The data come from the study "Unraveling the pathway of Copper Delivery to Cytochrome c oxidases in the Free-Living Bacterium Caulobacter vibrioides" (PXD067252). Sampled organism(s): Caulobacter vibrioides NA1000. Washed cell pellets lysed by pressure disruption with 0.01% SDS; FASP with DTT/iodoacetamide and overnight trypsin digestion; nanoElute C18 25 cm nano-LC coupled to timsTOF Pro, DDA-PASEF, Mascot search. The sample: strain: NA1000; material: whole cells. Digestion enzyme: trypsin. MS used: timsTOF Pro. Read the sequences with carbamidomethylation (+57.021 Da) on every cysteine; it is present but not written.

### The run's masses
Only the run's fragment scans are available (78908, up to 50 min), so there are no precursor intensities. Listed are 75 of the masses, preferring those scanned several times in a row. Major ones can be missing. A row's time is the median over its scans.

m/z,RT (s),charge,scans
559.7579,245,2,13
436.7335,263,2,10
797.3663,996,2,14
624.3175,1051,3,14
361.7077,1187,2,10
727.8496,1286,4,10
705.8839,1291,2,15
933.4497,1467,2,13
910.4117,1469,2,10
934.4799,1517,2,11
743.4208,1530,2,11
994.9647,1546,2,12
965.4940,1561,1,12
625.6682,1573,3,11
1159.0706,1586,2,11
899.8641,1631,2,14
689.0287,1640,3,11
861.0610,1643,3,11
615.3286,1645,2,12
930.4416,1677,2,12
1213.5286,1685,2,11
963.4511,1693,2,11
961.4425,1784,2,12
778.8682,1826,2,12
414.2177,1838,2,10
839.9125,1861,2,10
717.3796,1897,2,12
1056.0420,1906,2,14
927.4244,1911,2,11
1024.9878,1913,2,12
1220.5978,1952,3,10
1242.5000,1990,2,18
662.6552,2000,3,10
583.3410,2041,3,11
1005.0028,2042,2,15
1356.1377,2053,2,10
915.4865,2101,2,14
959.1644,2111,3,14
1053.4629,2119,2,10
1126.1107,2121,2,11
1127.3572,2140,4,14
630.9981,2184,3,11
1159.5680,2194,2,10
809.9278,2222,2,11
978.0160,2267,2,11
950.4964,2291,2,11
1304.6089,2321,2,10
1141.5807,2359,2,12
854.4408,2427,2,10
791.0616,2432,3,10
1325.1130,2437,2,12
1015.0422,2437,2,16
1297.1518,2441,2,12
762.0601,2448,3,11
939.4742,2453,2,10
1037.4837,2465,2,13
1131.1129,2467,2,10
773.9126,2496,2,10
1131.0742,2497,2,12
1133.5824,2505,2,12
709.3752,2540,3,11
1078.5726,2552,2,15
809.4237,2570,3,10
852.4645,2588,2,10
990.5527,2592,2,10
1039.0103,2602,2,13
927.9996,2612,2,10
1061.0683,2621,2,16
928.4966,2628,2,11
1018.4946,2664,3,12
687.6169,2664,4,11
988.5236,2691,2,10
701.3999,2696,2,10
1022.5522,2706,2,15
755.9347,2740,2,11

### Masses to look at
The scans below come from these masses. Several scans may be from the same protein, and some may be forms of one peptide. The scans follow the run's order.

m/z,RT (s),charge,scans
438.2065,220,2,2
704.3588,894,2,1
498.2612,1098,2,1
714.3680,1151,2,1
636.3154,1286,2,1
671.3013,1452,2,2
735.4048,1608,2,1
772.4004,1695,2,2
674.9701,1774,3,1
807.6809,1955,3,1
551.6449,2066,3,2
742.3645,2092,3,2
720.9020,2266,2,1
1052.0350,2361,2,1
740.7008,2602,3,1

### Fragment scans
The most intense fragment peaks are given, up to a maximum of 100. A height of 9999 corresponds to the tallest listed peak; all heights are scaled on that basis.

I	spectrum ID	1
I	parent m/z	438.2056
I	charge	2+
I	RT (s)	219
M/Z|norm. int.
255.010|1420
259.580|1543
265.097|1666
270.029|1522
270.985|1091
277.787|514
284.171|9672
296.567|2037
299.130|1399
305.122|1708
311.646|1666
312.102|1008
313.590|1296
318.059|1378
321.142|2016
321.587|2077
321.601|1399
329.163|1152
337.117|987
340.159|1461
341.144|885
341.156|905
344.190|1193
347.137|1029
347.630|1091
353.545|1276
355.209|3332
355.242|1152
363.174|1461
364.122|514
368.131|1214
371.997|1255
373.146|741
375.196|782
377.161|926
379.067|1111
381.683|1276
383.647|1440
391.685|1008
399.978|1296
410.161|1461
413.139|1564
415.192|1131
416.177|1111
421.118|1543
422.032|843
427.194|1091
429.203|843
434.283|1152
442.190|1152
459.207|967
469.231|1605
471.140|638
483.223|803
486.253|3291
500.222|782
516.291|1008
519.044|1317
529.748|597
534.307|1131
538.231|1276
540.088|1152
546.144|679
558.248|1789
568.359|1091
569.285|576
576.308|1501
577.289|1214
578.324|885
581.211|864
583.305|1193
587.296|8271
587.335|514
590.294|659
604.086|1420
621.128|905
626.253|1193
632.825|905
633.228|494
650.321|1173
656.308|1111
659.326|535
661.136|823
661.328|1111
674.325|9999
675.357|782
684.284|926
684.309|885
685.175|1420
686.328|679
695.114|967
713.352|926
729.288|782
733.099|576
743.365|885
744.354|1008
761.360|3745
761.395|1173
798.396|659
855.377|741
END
Explained peaks: y_2 (284.171) | y_3 (355.209) | y_4 (486.253) | y_5 (587.296) | y_6 (674.325) | y_7 (761.360) | b_8 (729.288) | y_4-NH3 (469.231) | y_5-H2O (569.285) | y_6-H2O (656.308) | p-H2O^2+ (429.203)
Likeliest peptide: GGSSTMAHK - 99%

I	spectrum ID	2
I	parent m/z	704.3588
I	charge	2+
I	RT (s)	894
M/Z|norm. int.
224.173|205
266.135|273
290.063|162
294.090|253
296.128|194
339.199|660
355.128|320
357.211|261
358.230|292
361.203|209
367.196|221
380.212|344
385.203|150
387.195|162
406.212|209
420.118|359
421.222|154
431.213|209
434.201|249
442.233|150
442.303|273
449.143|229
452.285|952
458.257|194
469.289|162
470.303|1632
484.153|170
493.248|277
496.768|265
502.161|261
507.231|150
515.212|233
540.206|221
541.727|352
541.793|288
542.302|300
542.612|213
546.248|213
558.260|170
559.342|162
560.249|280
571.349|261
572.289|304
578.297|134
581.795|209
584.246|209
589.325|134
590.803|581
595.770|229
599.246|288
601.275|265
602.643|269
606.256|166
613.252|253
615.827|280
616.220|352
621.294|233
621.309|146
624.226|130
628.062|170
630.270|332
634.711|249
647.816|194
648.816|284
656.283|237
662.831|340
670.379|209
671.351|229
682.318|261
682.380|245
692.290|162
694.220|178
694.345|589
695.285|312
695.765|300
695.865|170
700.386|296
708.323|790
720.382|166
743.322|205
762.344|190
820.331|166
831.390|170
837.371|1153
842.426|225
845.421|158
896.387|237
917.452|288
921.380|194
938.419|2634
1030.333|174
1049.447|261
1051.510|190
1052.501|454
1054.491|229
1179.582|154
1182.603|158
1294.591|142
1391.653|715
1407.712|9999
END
Explained peaks: y_4 (406.212) | y_6 (621.294) | y_7 (708.323) | y_8 (837.371) | y_9 (938.419) | y_10 (1051.510) | y_11 (1179.582) | y_12^2+ (647.816) | b_3 (357.211) | b_4 (470.303) | b_5 (571.349) | b_6 (700.386) | y_8-NH3 (820.331) | y_9-NH3 (921.380) | y_11-NH3^2+ (581.795) | b_3-H2O (339.199) | b_4-H2O (452.285) | b_6-H2O (682.380) | b_7-H2O^2+ (385.203) | b_9-NH3^2+ (493.248) | a_4 (442.303) | p (1407.712) | internal-LTES (431.213)
Likeliest peptide: LDKLTESQSGSSR - 99%

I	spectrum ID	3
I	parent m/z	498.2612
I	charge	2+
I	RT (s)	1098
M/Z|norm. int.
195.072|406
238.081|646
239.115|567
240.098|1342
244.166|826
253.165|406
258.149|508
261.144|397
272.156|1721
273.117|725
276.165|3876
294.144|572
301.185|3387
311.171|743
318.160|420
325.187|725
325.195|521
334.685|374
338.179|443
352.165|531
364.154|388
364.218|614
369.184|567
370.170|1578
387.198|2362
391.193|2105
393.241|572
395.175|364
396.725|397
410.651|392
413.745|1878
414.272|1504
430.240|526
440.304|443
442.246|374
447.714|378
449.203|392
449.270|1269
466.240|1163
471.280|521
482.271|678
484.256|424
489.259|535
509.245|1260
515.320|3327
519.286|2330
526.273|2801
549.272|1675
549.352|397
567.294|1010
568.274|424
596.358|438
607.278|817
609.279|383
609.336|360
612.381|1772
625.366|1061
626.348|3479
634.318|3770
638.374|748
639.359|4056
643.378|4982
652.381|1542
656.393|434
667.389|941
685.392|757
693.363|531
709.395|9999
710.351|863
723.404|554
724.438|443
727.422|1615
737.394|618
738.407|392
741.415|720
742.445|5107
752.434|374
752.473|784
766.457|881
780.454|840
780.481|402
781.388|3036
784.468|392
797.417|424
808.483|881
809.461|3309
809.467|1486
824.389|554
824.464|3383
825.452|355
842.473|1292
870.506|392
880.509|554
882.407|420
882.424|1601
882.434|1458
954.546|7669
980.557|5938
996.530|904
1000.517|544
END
Explained peaks: y_2 (276.165) | y_3 (391.193) | y_4 (519.286) | y_5 (634.318) | y_6 (781.388) | y_7 (882.434) | b_6-NH3^2+ (352.165) | p-H2O^2+ (489.259)
Likeliest peptide: ITFDKDTR - 90%

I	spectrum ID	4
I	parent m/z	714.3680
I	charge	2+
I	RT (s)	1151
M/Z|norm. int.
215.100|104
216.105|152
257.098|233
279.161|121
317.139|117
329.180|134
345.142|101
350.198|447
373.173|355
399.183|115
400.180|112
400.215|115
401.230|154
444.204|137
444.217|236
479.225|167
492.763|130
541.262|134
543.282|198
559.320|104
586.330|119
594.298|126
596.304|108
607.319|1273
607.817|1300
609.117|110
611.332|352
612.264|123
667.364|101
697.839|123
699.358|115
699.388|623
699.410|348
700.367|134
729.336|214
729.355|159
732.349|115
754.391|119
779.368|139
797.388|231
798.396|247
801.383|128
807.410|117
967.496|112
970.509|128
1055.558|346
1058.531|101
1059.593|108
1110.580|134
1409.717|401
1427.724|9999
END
Explained peaks: y_6 (699.388) | y_9^2+ (492.763) | y_10 (1055.558) | y_12^2+ (607.319) | b_2 (215.100) | b_4 (373.173) | b_5 (444.204) | b_6 (543.282) | b_8 (729.336) | y_5-NH3 (611.332) | y_7-NH3 (797.388) | y_9-NH3 (967.496) | b_7-H2O (596.304) | p (1427.724) | y_12^2+ isotope (607.817)
Likeliest peptide: VDSAAVADAAPERR - 90%

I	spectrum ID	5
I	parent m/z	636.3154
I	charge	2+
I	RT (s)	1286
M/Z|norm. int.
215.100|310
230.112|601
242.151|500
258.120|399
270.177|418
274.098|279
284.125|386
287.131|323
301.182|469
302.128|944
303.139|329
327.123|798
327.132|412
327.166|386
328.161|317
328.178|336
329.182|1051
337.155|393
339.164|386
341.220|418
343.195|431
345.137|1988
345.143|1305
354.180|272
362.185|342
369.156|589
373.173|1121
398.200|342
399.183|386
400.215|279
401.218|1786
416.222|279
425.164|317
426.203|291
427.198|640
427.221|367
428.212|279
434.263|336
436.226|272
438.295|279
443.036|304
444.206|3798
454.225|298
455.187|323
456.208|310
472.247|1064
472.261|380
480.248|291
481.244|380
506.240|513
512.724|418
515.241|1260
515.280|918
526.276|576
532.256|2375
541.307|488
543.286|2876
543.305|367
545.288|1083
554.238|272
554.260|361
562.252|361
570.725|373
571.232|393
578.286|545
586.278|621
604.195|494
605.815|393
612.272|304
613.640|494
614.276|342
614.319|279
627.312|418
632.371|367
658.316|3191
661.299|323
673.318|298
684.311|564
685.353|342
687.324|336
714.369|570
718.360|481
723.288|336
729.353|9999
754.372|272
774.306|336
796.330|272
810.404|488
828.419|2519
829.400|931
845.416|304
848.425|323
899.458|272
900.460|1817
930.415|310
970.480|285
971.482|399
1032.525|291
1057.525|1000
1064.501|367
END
Relative to scan 4, the neutral mass is about 156.11 Da lighter. Recurring here: that scan's b_2, b_4, b_5, b_6 and b_8. Moved by the same mass: scan 4's y_10 to 899.458 (y_9 here).
Explained peaks: y_3 (401.218) | y_4 (472.247) | y_6 (658.316) | y_8 (828.419) | y_9 (899.458) | y_10 (970.480) | y_11 (1057.525) | b_2 (215.100) | b_4 (373.173) | b_5 (444.206) | b_6 (543.286) | b_7 (614.319) | b_8 (729.353) | y_2-NH3 (287.131) | y_8-H2O (810.404) | b_3-H2O (284.125) | b_5-H2O (426.203) | a_6 (515.280) | p-H2O^2+ (627.312) | internal-SAA (230.112) | internal-AAV (242.151) | internal-SAAV (329.182) | internal-DSAA (345.143)
Likeliest peptide: VDSAAVADAAPER - 99%

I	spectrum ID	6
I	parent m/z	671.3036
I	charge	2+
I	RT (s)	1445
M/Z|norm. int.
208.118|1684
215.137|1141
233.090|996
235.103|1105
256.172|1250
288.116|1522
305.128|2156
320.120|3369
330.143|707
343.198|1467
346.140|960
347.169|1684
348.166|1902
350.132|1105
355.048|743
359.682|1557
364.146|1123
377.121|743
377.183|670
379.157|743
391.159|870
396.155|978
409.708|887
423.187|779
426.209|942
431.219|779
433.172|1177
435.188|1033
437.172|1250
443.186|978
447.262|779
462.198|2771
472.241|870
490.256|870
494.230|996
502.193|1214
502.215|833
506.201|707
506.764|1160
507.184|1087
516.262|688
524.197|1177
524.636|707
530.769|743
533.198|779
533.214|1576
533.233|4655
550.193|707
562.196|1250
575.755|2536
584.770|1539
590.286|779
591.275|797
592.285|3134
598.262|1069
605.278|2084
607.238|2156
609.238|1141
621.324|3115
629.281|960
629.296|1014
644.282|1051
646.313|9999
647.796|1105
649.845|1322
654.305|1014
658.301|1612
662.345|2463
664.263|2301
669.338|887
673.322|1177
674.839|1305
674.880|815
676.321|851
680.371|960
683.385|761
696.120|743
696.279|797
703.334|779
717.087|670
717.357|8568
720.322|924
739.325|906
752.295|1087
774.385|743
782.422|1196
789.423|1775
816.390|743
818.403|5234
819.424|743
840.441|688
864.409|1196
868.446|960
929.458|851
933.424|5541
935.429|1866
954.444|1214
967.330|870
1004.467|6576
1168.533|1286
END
Explained peaks: y_3 (347.169) | y_4 (462.198) | y_5 (533.233) | y_6 (646.313) | y_7 (717.357) | y_8 (818.403) | y_8^2+ (409.708) | y_9 (933.424) | y_10 (1004.467) | b_5 (524.197) | b_7 (696.279) | y_3-NH3 (330.143) | y_6-NH3 (629.296) | y_10-NH3^2+ (494.230) | y_11-NH3^2+ (575.755) | b_3-H2O (320.120) | b_4-H2O (391.159) | b_6-H2O (607.238)
Likeliest peptide: SSYADTALADGDR - 99%

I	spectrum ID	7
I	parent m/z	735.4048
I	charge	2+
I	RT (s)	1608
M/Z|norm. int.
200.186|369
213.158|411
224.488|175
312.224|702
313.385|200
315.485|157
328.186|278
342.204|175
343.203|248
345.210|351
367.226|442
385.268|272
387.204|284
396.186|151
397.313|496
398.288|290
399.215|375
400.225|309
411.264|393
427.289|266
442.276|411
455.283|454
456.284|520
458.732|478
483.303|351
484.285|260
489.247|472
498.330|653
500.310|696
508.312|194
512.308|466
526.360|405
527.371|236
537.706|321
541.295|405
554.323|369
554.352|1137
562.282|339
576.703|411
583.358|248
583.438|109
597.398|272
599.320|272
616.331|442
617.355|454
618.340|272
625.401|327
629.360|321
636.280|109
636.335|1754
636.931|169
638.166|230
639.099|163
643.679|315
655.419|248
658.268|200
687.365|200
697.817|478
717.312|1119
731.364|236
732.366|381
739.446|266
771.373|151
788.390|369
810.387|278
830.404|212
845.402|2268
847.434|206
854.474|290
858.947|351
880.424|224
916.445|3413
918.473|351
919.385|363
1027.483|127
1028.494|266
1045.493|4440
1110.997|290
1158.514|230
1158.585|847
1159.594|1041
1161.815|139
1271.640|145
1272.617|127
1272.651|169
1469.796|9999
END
Explained peaks: y_3 (345.210) | y_5 (616.331) | y_6 (731.364) | y_7 (788.390) | y_8 (845.402) | y_9 (916.445) | y_9^2+ (458.732) | y_10 (1045.493) | y_11 (1158.585) | y_12 (1271.640) | y_12^2+ (636.335) | b_3 (312.224) | b_5 (554.352) | b_6 (625.401) | b_8 (739.446) | b_9 (854.474) | y_3-NH3 (328.186) | y_4-H2O (483.303) | y_4-NH3 (484.285) | y_5-NH3 (599.320) | y_7-NH3 (771.373) | y_10-H2O (1027.483) | a_5 (526.360) | a_6 (597.398) | p (1469.796) | internal-VLLE (455.283) | y_11 isotope (1159.594) | y_12 isotope (1272.651)
Likeliest peptide: VVLLEAGGDDRPTK - 99%

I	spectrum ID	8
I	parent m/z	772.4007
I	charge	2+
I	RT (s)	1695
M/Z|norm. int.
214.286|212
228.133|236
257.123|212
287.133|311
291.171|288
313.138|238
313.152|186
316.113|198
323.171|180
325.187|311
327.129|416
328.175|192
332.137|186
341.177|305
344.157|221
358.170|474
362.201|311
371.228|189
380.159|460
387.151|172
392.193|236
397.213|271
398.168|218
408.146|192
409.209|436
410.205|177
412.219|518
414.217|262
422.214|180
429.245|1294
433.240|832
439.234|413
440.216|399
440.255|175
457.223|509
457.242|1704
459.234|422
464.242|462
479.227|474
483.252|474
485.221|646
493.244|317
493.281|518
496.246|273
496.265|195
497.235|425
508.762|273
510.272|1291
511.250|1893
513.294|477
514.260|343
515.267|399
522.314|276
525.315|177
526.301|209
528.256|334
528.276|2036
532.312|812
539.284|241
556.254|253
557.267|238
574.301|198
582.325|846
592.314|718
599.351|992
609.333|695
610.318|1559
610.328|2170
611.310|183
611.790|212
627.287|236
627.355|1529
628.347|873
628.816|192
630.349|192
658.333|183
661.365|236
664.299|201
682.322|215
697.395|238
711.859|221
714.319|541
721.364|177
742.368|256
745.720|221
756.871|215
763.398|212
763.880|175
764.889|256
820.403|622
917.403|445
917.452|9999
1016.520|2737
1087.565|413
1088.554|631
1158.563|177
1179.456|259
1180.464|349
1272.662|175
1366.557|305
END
Explained peaks: y_3 (291.171) | y_4 (362.201) | y_5 (433.240) | y_6 (532.312) | y_9 (820.403) | y_10 (917.452) | y_10^2+ (459.234) | y_11 (1016.520) | y_11^2+ (508.762) | y_12 (1087.565) | b_5 (457.242) | b_6 (528.276) | b_7 (627.355) | b_5-H2O (439.234) | b_5-NH3 (440.216) | b_6-H2O (510.272) | b_6-NH3 (511.250) | b_7-H2O (609.333) | b_7-NH3 (610.318) | a_5 (429.245) | a_7 (599.351) | p-H2O^2+ (763.398) | p-NH3^2+ (763.880) | internal-GAV (228.133) | internal-NAA (257.123) | internal-TNA (287.133) | internal-TNAA (358.170) | internal-PCGAV (485.221) | internal-PCGAVA (556.254)
Likeliest peptide: GLTNAAVPCGAVAASGK - 99%

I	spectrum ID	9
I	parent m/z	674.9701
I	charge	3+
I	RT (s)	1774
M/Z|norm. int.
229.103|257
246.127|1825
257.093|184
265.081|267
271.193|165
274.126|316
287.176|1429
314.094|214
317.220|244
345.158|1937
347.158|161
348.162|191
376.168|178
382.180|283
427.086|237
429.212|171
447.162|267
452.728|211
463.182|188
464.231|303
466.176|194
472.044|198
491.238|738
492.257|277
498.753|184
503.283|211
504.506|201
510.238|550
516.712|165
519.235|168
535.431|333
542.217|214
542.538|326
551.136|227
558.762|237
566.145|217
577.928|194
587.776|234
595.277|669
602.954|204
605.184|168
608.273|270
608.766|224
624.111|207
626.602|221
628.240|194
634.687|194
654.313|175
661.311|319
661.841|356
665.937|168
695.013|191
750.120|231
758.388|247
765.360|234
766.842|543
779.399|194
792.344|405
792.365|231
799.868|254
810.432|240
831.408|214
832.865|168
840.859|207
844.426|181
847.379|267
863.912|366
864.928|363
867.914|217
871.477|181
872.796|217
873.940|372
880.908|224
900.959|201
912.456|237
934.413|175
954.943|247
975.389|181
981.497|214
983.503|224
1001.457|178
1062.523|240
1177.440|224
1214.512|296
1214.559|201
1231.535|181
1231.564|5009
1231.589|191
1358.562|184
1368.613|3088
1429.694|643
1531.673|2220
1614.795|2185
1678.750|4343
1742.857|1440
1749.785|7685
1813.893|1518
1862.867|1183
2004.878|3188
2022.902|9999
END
Explained peaks: y_4^2+ (287.176) | y_7^2+ (452.728) | y_8^2+ (510.238) | y_10 (1231.564) | y_11 (1368.613) | y_12 (1531.673) | y_13 (1678.750) | y_14 (1749.785) | y_15 (1862.867) | b_2 (274.126) | b_3 (345.158) | b_6 (792.344) | y_6-NH3 (758.388) | y_8-H2O (1001.457) | y_10-NH3 (1214.512) | a_2 (246.127) | p (2022.902) | internal-AFYH (519.235)
Likeliest peptide: CLAFYHPDDESDLRER - 99%

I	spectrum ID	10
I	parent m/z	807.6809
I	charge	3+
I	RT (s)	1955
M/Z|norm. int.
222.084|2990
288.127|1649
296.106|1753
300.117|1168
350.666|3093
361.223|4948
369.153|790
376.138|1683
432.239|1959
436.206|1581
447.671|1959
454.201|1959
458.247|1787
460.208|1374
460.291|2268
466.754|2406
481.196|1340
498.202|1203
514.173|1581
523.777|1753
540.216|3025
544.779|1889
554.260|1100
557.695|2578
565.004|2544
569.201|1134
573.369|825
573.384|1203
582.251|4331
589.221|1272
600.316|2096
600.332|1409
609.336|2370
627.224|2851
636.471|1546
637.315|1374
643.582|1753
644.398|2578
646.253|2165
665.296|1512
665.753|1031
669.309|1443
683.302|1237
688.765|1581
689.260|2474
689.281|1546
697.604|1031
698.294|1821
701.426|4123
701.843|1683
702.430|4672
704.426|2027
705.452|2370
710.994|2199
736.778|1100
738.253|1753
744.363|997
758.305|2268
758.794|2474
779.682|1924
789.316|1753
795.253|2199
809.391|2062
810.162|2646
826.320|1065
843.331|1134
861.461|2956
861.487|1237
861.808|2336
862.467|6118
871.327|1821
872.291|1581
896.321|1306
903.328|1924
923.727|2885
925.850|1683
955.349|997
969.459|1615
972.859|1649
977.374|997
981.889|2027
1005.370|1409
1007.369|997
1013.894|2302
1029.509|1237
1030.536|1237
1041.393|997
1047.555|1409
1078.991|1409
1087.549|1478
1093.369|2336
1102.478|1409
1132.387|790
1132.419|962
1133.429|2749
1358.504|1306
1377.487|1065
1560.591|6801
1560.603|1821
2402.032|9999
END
Explained peaks: y_3 (361.223) | y_4 (460.291) | y_5 (573.369) | y_6 (644.398) | y_7 (701.426) | y_8 (861.461) | y_9^2+ (466.754) | y_10^2+ (523.777) | b_5 (582.251) | b_6 (683.302) | b_7 (843.331) | b_9 (1132.419) | b_13 (1560.591) | y_9-NH3^2+ (458.247) | y_10-NH3 (1029.509) | b_6-H2O (665.296) | b_9-H2O^2+ (557.695) | b_12-NH3^2+ (736.778) | b_17-NH3^2+ (972.859) | a_5 (554.260)
Likeliest peptide: HESVETCCEWGNACGAIVVSR - 99%

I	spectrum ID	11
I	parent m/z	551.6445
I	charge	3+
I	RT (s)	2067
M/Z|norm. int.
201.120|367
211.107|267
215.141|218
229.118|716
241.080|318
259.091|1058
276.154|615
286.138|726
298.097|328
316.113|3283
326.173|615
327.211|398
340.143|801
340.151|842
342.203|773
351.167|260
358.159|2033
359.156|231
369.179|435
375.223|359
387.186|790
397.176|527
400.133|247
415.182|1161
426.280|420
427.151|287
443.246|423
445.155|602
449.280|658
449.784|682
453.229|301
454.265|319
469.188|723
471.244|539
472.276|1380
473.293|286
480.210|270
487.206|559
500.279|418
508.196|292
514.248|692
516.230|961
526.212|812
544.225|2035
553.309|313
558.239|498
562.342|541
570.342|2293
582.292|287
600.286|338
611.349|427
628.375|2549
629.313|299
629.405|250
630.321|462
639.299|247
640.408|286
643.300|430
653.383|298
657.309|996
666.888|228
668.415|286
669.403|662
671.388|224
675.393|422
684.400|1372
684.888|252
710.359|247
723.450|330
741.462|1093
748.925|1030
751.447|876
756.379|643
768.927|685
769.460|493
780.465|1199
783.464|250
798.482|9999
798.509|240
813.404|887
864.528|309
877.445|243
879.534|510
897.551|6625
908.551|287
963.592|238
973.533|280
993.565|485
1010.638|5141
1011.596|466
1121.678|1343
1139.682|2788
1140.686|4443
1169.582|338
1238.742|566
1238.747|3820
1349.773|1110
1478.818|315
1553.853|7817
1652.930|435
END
Explained peaks: none made
Likeliest peptide: unknown

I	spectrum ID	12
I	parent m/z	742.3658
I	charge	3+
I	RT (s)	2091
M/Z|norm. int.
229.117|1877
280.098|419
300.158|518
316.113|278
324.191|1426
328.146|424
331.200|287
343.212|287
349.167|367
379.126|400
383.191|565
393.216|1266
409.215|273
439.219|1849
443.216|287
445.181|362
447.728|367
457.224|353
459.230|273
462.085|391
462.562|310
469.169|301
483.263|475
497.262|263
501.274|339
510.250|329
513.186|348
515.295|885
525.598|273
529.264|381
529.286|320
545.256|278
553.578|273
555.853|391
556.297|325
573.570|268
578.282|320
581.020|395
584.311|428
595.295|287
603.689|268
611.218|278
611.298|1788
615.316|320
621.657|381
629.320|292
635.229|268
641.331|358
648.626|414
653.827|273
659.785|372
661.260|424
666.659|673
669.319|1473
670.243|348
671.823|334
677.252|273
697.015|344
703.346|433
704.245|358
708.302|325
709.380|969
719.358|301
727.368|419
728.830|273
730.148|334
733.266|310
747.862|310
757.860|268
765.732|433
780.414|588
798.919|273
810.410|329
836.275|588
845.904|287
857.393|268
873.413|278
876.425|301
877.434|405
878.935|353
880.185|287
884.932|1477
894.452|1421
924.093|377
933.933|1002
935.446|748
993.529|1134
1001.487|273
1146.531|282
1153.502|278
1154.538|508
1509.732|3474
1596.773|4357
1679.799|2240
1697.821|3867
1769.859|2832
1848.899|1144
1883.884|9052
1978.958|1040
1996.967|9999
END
Explained peaks: y_4 (515.295) | y_6 (709.380) | y_7 (780.414) | y_8 (894.452) | y_8^2+ (447.728) | y_9 (993.529) | y_9^2+ (497.262) | y_13 (1509.732) | y_14 (1596.773) | y_15 (1697.821) | y_16^2+ (884.932) | y_17 (1883.884) | y_18 (1996.967) | b_2 (229.117) | b_4 (457.224) | b_6 (629.320) | y_8-NH3 (877.434) | y_15-H2O (1679.799) | y_16-NH3^2+ (876.425) | y_17-NH3^2+ (933.933) | y_18-H2O (1978.958) | b_3-H2O (324.191) | b_4-H2O (439.219) | b_5-H2O (510.250) | b_6-H2O (611.298) | internal-LDA (300.158)
Likeliest peptide: EVLDATSGLWCVNAGHDRPK - 99%

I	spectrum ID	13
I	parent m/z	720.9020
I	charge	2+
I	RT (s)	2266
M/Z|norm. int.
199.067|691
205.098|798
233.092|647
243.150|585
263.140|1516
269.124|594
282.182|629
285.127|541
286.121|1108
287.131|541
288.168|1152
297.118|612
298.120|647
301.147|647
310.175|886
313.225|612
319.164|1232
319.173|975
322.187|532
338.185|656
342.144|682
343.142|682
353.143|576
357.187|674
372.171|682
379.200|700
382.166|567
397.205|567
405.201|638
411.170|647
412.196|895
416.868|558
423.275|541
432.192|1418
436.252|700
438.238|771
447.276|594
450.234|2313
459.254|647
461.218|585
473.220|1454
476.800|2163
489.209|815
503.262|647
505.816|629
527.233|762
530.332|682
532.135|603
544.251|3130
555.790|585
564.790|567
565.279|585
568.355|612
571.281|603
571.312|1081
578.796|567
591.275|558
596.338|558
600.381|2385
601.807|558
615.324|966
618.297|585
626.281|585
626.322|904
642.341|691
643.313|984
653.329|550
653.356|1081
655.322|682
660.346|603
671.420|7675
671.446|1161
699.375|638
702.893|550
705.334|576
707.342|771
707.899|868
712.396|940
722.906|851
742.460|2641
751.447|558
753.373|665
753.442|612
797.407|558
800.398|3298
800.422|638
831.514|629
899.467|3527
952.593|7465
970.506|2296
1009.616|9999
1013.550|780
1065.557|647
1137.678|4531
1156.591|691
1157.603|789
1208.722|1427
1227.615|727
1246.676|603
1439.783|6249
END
Explained peaks: y_5 (600.381) | y_6 (671.420) | y_7 (742.460) | y_9 (952.593) | y_9^2+ (476.800) | y_10 (1009.616) | y_11 (1137.678) | y_12 (1208.722) | b_2 (233.092) | b_4 (432.192) | b_5 (489.209) | y_12-NH3^2+ (596.338) | b_3-H2O (286.121) | b_8-NH3 (753.373) | b_11-NH3 (1065.557) | a_2 (205.098) | a_5 (461.218) | p-NH3^2+ (712.396) | internal-PLA (282.182)
Likeliest peptide: MTAQGPLAAQLALR - 99%
Further peaks fit a co-eluting peptide: NTAWAVFGQASYK (2+, m/z 721.86): y_2 (310.175) | b_5 (544.251) | y_6 (653.329) | y_7 (800.398) | y_8 (899.467) | y_9 (970.506) | y_11 (1227.615)

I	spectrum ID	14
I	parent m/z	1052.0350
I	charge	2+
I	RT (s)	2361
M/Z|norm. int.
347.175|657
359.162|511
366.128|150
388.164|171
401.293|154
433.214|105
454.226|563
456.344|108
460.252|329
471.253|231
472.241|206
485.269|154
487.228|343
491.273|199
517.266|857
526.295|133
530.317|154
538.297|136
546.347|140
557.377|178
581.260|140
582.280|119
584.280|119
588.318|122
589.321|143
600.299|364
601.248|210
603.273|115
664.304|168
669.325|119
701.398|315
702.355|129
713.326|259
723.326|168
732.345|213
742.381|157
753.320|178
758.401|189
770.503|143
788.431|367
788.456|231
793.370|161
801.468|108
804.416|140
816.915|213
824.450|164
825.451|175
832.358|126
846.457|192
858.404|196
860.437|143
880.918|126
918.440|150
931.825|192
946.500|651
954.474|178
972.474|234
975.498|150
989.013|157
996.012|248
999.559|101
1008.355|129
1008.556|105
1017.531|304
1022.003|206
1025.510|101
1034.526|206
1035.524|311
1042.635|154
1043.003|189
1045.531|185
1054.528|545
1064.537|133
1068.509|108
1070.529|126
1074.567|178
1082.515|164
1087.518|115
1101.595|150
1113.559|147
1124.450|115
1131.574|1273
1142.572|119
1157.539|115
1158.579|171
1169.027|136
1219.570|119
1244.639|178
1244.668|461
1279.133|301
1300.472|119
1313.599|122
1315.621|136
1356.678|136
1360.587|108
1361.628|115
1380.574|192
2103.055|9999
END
Explained peaks: y_4 (460.252) | y_5 (517.266) | y_6 (588.318) | y_7 (701.398) | y_8 (788.431) | y_10 (946.500) | y_11 (1017.531) | y_12 (1074.567) | y_13 (1131.574) | y_14 (1244.668) | b_4 (359.162) | b_5 (472.241) | b_6 (600.299) | b_9 (972.474) | b_12 (1157.539) | b_14 (1315.621) | y_13-H2O (1113.559) | b_5-H2O (454.226) | b_6-H2O (582.280) | b_7-H2O (713.326) | b_9-H2O (954.474) | b_11-H2O (1068.509) | p-H2O^2+ (1043.003) | p (2103.055) | internal-QMQ (388.164)
Likeliest peptide: ETGAIQMQLGGATGSLAGLDGR - 99%

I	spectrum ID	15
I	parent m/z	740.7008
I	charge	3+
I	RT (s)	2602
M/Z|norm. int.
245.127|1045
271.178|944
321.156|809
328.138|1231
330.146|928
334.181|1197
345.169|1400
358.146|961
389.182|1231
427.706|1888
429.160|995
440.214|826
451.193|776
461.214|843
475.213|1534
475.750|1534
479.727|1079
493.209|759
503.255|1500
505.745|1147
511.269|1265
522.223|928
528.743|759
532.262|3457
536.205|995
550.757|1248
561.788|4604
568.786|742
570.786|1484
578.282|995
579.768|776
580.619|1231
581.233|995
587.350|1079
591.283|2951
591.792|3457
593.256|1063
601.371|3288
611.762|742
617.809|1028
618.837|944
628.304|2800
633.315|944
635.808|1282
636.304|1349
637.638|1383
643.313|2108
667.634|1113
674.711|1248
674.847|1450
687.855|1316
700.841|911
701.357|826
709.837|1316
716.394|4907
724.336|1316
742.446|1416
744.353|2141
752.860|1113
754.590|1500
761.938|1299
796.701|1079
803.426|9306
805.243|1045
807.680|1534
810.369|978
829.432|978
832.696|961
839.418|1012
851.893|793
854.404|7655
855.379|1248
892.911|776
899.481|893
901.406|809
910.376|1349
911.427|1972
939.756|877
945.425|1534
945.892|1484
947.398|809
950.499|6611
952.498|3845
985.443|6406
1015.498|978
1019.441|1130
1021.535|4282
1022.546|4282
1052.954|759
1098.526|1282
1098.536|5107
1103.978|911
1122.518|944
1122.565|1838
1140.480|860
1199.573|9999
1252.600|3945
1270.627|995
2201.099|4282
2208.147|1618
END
Explained peaks: y_5 (601.371) | y_6 (716.394) | y_7 (803.426) | y_8 (950.499) | y_8^2+ (475.750) | y_9 (1021.535) | y_9^2+ (511.269) | y_10 (1122.565) | y_10^2+ (561.788) | b_6 (628.304) | b_8 (854.404) | b_8^2+ (427.706) | b_9 (985.443) | b_10 (1098.526) | b_11 (1199.573) | b_12 (1270.627) | b_12^2+ (635.808) | b_14^2+ (752.860) | b_15^2+ (810.369) | y_2-NH3 (271.178) | y_12-H2O^2+ (674.847) | b_11-H2O^2+ (591.283) | b_12-H2O (1252.600) | b_14-NH3^2+ (744.353) | b_17-H2O^2+ (901.406) | internal-PEM (358.146) | internal-PEMLTA (643.313) | y_9 isotope (1022.546)
Likeliest peptide: DRPASTPEMLTAFSDEALLR - 90%

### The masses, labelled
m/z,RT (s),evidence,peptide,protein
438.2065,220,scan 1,GGSSTMAHK,"3-carboxy-cis,cis-muconate cycloisomerase (A0A0H3CC92)"
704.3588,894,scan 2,LDKLTESQSGSSR,Endoglucanase E (A0A0H3CAX0)
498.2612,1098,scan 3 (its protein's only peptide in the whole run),ITFDKDTR,DUF2164 domain-containing protein (A0A0H3C4N2) (rests on one peptide)
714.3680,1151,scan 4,VDSAAVADAAPERR,DctA-YdbH superfamily protein (A0A0H3CCS4)
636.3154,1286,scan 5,VDSAAVADAAPER,DctA-YdbH superfamily protein (A0A0H3CCS4)
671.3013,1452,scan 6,SSYADTALADGDR,thiS
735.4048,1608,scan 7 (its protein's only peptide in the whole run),VVLLEAGGDDRPTK,"Oxidoreductase, GMC family (A0A0H3C6W7) (rests on one peptide)"
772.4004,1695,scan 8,GLTNAAVPCGAVAASGK,aptA
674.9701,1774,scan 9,CLAFYHPDDESDLRER,iolC
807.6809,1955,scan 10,HESVETCCEWGNACGAIVVSR,iolC
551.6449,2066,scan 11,not assigned,-
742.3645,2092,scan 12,EVLDATSGLWCVNAGHDRPK,aptA
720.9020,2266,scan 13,MTAQGPLAAQLALR,DctA-YdbH superfamily protein (A0A0H3CCS4)
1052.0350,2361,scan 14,ETGAIQMQLGGATGSLAGLDGR,"3-carboxy-cis,cis-muconate cycloisomerase (A0A0H3CC92)"
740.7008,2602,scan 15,DRPASTPEMLTAFSDEALLR,"3-carboxy-cis,cis-muconate cycloisomerase (A0A0H3CC92)"

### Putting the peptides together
- Scans 1, 14 and 15: 3 peptides of 3-carboxy-cis,cis-muconate cycloisomerase (CCNA_02493, A0A0H3CC92). These scans cover residues 7-26, 180-201 and 270-278 of its 382 residues.
- Scans 4, 5 and 13: 3 peptides of DctA-YdbH superfamily protein (CCNA_03665, A0A0H3CCS4). These scans cover residues 266-279 and 679-692 of its 1079 residues.
- Scans 8 and 12: 2 peptides of Omega-aminotransferase (aptA, Q9A3Q9). These scans cover residues 44-63 and 282-298 of its 439 residues.
- Scans 9 and 10: 2 peptides of 5-dehydro-2-deoxygluconokinase IolC (iolC, A0A0H3C6B4). These scans cover residues 295-315 and 468-483 of its 642 residues.